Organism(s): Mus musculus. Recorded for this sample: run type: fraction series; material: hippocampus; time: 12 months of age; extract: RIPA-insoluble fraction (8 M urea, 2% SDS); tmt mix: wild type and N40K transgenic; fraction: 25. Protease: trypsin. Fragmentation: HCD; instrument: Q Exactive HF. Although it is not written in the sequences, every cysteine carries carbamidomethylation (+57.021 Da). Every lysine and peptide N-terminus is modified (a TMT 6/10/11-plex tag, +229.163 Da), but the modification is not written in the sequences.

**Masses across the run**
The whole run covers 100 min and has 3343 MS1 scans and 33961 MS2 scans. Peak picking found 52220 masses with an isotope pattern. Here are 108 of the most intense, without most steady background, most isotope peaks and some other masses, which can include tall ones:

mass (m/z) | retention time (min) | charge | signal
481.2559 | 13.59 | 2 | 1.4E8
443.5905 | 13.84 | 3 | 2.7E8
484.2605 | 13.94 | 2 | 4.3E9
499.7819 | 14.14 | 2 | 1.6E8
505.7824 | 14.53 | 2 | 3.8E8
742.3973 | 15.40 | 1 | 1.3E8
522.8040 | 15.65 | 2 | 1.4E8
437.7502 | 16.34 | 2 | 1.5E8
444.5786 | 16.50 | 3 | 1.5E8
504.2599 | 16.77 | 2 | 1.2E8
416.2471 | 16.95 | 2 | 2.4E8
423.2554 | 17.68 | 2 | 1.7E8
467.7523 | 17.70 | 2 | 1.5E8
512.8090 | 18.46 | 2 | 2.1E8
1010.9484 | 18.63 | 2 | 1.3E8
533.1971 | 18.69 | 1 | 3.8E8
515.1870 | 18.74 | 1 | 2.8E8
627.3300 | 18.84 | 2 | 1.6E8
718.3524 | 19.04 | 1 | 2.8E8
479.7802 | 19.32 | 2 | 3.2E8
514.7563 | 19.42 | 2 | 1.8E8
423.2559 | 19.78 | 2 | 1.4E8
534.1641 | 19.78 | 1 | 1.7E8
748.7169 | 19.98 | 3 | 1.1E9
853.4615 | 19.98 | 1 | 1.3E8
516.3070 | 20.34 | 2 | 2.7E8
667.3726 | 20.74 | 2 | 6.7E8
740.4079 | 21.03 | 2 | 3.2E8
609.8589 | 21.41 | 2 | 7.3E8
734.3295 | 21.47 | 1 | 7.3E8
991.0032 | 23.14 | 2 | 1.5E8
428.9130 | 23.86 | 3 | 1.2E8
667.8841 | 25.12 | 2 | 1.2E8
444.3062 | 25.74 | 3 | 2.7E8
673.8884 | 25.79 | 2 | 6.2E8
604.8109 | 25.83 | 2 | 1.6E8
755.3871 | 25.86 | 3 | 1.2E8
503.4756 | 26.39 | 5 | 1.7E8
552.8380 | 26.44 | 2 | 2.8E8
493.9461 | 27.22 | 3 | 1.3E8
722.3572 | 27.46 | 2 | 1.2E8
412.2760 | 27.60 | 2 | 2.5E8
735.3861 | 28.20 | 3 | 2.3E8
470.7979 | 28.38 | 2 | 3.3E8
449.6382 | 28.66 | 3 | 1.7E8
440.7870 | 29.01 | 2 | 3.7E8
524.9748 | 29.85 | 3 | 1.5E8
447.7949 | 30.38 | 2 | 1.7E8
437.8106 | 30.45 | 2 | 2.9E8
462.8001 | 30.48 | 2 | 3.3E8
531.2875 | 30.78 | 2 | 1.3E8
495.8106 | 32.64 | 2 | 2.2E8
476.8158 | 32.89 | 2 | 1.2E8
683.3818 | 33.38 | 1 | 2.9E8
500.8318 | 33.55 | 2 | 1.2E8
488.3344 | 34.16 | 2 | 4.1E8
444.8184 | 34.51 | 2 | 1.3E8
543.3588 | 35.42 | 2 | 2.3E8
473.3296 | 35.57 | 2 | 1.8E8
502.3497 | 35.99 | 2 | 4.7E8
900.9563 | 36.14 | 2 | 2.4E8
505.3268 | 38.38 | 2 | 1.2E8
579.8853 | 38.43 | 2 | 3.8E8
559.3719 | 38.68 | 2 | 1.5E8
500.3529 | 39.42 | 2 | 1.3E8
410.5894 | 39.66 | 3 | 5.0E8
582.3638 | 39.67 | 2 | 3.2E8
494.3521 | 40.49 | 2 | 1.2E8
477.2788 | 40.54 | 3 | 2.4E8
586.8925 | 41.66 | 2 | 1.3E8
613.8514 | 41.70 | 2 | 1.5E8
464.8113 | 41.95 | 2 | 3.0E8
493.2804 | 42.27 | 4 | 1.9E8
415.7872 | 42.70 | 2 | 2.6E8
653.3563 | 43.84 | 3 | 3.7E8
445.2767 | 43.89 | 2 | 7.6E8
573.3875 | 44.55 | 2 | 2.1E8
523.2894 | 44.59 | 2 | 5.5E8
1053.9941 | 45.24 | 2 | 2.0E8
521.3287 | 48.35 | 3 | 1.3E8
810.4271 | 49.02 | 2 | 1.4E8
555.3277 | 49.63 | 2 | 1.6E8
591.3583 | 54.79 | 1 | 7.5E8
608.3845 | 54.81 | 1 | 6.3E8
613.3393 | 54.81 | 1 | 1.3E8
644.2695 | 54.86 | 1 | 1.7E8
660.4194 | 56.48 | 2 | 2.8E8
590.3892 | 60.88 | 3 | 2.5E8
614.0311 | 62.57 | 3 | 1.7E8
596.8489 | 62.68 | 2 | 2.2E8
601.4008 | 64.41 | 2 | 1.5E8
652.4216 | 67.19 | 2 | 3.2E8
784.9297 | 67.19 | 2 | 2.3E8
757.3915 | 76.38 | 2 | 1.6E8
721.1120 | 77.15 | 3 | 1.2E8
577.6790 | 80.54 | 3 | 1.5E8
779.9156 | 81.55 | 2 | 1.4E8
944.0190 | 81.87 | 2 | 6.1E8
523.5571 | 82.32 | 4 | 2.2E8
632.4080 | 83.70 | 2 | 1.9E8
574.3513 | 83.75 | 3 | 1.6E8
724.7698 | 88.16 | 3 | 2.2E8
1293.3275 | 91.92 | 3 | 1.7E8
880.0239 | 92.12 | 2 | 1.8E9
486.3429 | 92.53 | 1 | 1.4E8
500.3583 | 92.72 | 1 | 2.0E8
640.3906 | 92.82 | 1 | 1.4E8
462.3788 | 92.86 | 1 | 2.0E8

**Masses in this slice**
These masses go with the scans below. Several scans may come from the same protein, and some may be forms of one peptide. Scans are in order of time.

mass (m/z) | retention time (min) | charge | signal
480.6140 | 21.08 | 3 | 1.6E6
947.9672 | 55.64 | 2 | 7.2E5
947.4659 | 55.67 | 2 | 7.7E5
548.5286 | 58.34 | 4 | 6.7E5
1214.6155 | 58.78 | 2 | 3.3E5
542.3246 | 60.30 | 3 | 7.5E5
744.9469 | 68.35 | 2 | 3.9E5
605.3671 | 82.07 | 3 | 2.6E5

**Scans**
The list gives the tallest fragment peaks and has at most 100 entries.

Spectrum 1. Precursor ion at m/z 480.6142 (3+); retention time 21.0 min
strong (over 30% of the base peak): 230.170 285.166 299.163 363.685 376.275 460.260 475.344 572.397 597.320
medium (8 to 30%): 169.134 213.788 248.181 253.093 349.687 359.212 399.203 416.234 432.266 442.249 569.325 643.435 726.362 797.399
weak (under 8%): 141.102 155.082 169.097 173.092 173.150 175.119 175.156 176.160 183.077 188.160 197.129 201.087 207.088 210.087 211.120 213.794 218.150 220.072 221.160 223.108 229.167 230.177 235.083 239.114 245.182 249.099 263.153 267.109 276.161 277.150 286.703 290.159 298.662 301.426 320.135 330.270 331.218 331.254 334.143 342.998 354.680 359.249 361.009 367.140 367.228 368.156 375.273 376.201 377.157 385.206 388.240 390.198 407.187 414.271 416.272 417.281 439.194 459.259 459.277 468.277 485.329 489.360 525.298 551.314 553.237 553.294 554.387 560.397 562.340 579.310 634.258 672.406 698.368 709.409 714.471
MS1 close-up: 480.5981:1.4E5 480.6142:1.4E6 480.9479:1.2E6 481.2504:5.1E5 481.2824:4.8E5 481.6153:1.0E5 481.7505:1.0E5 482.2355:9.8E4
Peak identities: y1 = 376.28, y2 = 475.34, y3 = 572.40, y3^2 = 286.70, y4 = 643.44, y5 = 714.47, b1 = 359.21, b2 = 460.26, b3 = 597.32, b3^2 = 299.16, b4 = 726.36, b4^2 = 363.69, b5 = 797.40, b5^2 = 399.20, y1-NH3 = 359.25, y3-H2O = 554.39, b2-H2O = 442.25, b3-H2O = 579.31, b3-H2O^2 = 290.16, b4-H2O^2 = 354.68, b5-H2O^2 = 390.20, a1 = 331.22, a2 = 432.27, a3 = 569.33, a4 = 698.37, int AP-CO = 141.10, int AP = 169.10, int PV-CO = 169.13, int EA-CO = 173.09, int EA-H2O = 183.08, int PV = 197.13, int EA = 201.09, int TH-CO = 211.12, int TH = 239.11, int HE-H2O = 249.10, int HE = 267.11, int THE = 368.16, int THEA = 439.19, tag ion = 230.17
Interpretation: ETHEAAPVK (99%)
Protein: Hexokinase-2 (Hk2, O08528)

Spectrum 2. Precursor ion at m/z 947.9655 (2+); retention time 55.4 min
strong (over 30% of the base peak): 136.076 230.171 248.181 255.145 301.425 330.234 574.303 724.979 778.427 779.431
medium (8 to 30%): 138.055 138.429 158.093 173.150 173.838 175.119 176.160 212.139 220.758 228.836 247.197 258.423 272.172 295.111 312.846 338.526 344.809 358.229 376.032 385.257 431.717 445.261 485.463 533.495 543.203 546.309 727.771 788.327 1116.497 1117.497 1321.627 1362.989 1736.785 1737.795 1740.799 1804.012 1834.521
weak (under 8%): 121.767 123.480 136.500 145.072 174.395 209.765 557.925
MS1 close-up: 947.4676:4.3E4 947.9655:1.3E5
Peak identities: y1 = 175.12, y2 = 272.17, y3 = 385.26, y6 = 778.43, b1 = 358.23, b2 = 445.26, b3 = 574.30, b9 = 1116.50, y1-NH3 = 158.09, y2-NH3 = 255.15, a1 = 330.23, a3 = 546.31, int PGSEGD = 543.20, Imm-Y = 136.08, tag ion = 230.17, y6 isotope = 779.43, b9 isotope = 1117.50
Interpretation: QSEPGSEGDYMVLPR isolated at M+1 (99%)
Protein: Adhesion G protein-coupled receptor B2 (Adgrb2, Q8CGM1)

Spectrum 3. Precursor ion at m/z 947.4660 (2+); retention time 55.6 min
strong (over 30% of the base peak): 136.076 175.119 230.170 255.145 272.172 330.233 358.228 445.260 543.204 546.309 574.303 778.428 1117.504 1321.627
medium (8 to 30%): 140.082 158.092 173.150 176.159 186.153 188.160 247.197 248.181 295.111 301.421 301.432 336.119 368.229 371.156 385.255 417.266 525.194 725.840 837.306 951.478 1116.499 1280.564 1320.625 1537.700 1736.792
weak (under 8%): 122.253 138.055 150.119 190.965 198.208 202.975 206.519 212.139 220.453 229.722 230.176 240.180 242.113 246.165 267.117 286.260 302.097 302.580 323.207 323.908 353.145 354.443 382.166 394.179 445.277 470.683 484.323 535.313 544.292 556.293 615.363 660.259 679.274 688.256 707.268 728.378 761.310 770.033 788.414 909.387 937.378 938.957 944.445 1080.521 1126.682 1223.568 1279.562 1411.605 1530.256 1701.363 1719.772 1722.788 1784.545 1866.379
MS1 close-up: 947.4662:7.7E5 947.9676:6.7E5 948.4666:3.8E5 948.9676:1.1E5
Peak identities: y1 = 175.12, y2 = 272.17, y3 = 385.26, y4 = 484.32, y5 = 615.36, y6 = 778.43, y11 = 1223.57, y12 = 1320.63, b1 = 358.23, b2 = 445.26, b3 = 574.30, b5 = 728.38, b7 = 944.45, b9 = 1116.50, b10 = 1279.56, y1-NH3 = 158.09, y2-NH3 = 255.15, y3-NH3 = 368.23, b3-H2O = 556.29, a1 = 330.23, a2 = 417.27, a3 = 546.31, parent-NH3^2 = 938.96, int PGS = 242.11, int YM-CO = 267.12, int YM = 295.11, int EGD = 302.10, int GDY = 336.12, int SEPG = 371.16, int YMV = 394.18, int PGSEGD = 543.20, Imm-Y = 136.08, tag ion = 230.17, b9 isotope = 1117.50
Interpretation: QSEPGSEGDYMVLPR (99%)
Protein: Adhesion G protein-coupled receptor B2 (Adgrb2, Q8CGM1)

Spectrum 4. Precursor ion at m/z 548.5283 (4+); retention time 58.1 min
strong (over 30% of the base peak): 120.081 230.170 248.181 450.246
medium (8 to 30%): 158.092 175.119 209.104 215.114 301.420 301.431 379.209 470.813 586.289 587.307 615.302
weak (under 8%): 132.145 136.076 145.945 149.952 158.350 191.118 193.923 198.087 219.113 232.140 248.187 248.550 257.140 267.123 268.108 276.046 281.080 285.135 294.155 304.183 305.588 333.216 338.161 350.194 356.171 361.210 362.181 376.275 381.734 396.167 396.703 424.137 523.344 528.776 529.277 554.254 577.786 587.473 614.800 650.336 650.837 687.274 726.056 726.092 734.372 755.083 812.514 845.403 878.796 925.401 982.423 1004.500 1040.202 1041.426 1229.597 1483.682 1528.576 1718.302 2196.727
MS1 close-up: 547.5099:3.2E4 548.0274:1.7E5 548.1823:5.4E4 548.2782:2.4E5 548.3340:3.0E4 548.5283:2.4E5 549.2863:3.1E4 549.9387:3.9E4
Peak identities: no ion series assigned
Interpretation: none found

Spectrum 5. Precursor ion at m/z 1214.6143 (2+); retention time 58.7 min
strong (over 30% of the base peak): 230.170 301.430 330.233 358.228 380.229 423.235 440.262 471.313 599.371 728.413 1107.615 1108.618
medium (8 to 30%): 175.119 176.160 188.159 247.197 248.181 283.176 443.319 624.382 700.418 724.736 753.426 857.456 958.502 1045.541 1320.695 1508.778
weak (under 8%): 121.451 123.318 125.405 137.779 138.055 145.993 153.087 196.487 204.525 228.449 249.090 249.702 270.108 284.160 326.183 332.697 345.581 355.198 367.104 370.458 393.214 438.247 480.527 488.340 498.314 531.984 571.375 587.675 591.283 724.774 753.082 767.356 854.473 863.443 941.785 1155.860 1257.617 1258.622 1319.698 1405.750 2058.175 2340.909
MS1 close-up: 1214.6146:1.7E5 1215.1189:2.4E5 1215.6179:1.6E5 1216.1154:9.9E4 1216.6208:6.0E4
Peak identities: y1 = 175.12, y4 = 440.26, y6 = 624.38, y7 = 753.43, y8 = 854.47, b1 = 358.23, b2 = 471.31, b3 = 599.37, b4 = 728.41, b5 = 857.46, b6 = 958.50, b7 = 1045.54, b9 = 1257.62, y3-NH3 = 326.18, y4-NH3 = 423.24, y11-CH4SO = 1107.62, y13-CH4SO = 1319.70, a1 = 330.23, a2 = 443.32, a3 = 571.38, a4 = 700.42, int M(+15.99)T = 249.09, int PDG = 270.11, tag ion = 230.17, y11-CH4SO isotope = 1108.62, b9 isotope = 1258.62
Interpretation: QLQEETSPDGIM(+15.99)TEALPPAR (99%)
Protein: NADH dehydrogenase [ubiquinone] 1 beta subcomplex subunit 9 (Ndufb9, Q9CQJ8)

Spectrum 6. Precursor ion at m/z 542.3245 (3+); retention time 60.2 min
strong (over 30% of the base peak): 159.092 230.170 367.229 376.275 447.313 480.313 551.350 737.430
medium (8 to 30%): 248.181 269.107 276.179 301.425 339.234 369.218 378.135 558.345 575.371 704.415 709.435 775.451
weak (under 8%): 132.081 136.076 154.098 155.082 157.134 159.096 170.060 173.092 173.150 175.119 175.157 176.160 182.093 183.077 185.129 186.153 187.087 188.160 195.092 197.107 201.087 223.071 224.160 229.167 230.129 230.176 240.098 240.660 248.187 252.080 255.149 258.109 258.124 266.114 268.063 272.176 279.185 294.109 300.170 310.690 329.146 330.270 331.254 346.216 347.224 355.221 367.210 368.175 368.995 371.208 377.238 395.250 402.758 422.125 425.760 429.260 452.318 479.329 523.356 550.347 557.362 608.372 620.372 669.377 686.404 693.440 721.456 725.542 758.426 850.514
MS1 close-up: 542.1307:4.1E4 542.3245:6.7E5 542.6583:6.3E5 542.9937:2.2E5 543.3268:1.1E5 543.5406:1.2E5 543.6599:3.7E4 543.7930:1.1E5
Peak identities: y1 = 376.28, y2 = 447.31, y2^2 = 224.16, y3 = 575.37, y4 = 704.42, y5 = 775.45, b1 = 367.23, b2 = 480.31, b2^2 = 240.66, b3 = 551.35, b3^2 = 276.18, b4 = 737.43, b4^2 = 369.22, b5 = 850.51, b5^2 = 425.76, y3-H2O = 557.36, y3-NH3 = 558.35, y4-H2O = 686.40, y5-NH3 = 758.43, a1 = 339.23, a2 = 452.32, a3 = 523.36, a4 = 709.44, int IA-CO = 157.13, int AE-CO = 173.09, int AE-H2O = 183.08, int IA = 185.13, int AE = 201.09, int AW-CO = 230.13, int EQ-H2O = 240.10, int EQ = 258.11, int AW = 258.12, int WL-CO = 272.18, int WL = 300.17, int AEQ = 329.15, int IAW = 371.21, Imm-W = 159.09, tag ion = 230.17
Interpretation: HIAWLAEQAK (99%)
Protein: Beta-2-syntrophin (Sntb2, Q61235)

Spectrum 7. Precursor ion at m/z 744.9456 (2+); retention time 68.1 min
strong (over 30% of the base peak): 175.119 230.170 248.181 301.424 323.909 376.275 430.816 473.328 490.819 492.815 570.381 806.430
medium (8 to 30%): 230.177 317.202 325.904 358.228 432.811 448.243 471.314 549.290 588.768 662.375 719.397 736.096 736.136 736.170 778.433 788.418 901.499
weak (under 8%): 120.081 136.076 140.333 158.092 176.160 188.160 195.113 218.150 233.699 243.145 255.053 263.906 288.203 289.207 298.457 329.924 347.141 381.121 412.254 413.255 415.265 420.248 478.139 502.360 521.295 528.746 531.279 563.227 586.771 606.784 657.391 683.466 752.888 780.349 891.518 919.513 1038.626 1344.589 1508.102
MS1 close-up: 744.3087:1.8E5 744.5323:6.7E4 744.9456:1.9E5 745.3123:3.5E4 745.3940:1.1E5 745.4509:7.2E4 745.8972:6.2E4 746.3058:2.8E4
Peak identities: y1 = 376.28, y2 = 473.33, y3 = 570.38, y4 = 683.47, b1 = 317.20, b2 = 448.24, b3 = 549.29, b4 = 662.38, b5 = 719.40, b6 = 806.43, b7 = 919.51, b3-H2O = 531.28, b6-H2O = 788.42, b7-H2O = 901.50, a1 = 289.21, a2 = 420.25, a3 = 521.30, a6 = 778.43, a7 = 891.52, tag ion = 230.17
Interpretation: SMTLGSLPPK (99%)
Protein: Adhesion G protein-coupled receptor B2 (Adgrb2, Q8CGM1)

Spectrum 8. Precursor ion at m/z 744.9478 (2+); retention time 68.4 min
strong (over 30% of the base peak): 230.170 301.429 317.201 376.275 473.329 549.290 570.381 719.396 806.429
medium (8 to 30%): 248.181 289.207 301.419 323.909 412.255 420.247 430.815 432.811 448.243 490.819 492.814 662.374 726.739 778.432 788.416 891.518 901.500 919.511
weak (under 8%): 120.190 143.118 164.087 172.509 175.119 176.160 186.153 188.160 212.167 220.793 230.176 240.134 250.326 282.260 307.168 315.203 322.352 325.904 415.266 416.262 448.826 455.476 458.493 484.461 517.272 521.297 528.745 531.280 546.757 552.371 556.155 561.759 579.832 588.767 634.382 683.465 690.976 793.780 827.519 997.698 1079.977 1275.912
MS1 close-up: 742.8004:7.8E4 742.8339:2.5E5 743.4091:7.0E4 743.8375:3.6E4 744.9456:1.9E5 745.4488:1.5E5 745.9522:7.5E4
Same precursor as scan 7 and at about the same time. Recurring here: that scan's b4, b5, b6, b7, y1, y2, y3 and y4.
Peak identities: y1 = 376.28, y2 = 473.33, y3 = 570.38, y4 = 683.47, y6 = 827.52, b1 = 317.20, b2 = 448.24, b3 = 549.29, b4 = 662.37, b5 = 719.40, b6 = 806.43, b7 = 919.51, y3-H2O = 552.37, b3-H2O = 531.28, b6-H2O = 788.42, b7-H2O = 901.50, a1 = 289.21, a2 = 420.25, a3 = 521.30, a4 = 634.38, a6 = 778.43, a7 = 891.52, tag ion = 230.17
Interpretation: SMTLGSLPPK (99%)
Protein: Adhesion G protein-coupled receptor B2 (Adgrb2, Q8CGM1)

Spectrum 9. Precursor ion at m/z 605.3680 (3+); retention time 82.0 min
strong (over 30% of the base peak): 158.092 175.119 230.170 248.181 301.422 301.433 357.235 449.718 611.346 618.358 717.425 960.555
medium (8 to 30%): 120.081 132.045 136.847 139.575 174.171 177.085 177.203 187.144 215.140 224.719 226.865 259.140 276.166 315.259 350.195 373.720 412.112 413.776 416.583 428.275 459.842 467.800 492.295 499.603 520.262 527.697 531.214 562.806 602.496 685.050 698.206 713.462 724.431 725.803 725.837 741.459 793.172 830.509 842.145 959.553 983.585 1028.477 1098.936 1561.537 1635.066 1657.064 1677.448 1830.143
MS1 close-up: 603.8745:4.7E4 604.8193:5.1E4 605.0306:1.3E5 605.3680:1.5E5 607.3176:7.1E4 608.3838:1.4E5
Peak identities: y1 = 175.12, y2 = 276.17, y5 = 618.36, y6 = 717.43, y7 = 830.51, y8 = 959.55, b4 = 741.46, b6 = 983.59, b6^2 = 492.30, y1-NH3 = 158.09, y2-NH3 = 259.14, b3-NH3 = 611.35, b4-NH3 = 724.43, a4 = 713.46, tag ion = 230.17, y8 isotope = 960.56
Interpretation: RQNLLEIVTLQTR isolated at M+1 (99%)
Protein: Coiled-coil domain-containing protein 40 (Ccdc40, Q8BI79)

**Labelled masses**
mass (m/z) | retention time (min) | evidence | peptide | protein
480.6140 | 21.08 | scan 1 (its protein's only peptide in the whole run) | ETHEAAPVK | Hk2 (rests on one peptide)
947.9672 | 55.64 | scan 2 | QSEPGSEGDYMVLPR isolated at M+1 | Adgrb2
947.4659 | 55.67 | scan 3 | QSEPGSEGDYMVLPR | Adgrb2
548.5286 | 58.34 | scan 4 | not assigned | -
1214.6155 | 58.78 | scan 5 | QLQEETSPDGIM(+15.99)TEALPPAR | Ndufb9
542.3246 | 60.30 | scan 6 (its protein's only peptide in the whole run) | HIAWLAEQAK | Sntb2 (rests on one peptide)
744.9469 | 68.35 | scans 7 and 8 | SMTLGSLPPK | Adgrb2
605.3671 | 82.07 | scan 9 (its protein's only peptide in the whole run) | RQNLLEIVTLQTR isolated at M+1 | Ccdc40 (rests on one peptide)

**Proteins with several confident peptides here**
- Scans 2, 3, 7 and 8: 2 peptides of Adhesion G protein-coupled receptor B2 (Adgrb2, Q8CGM1). These scans cover residues 1336-1350 and 1525-1534 of its 1561 residues.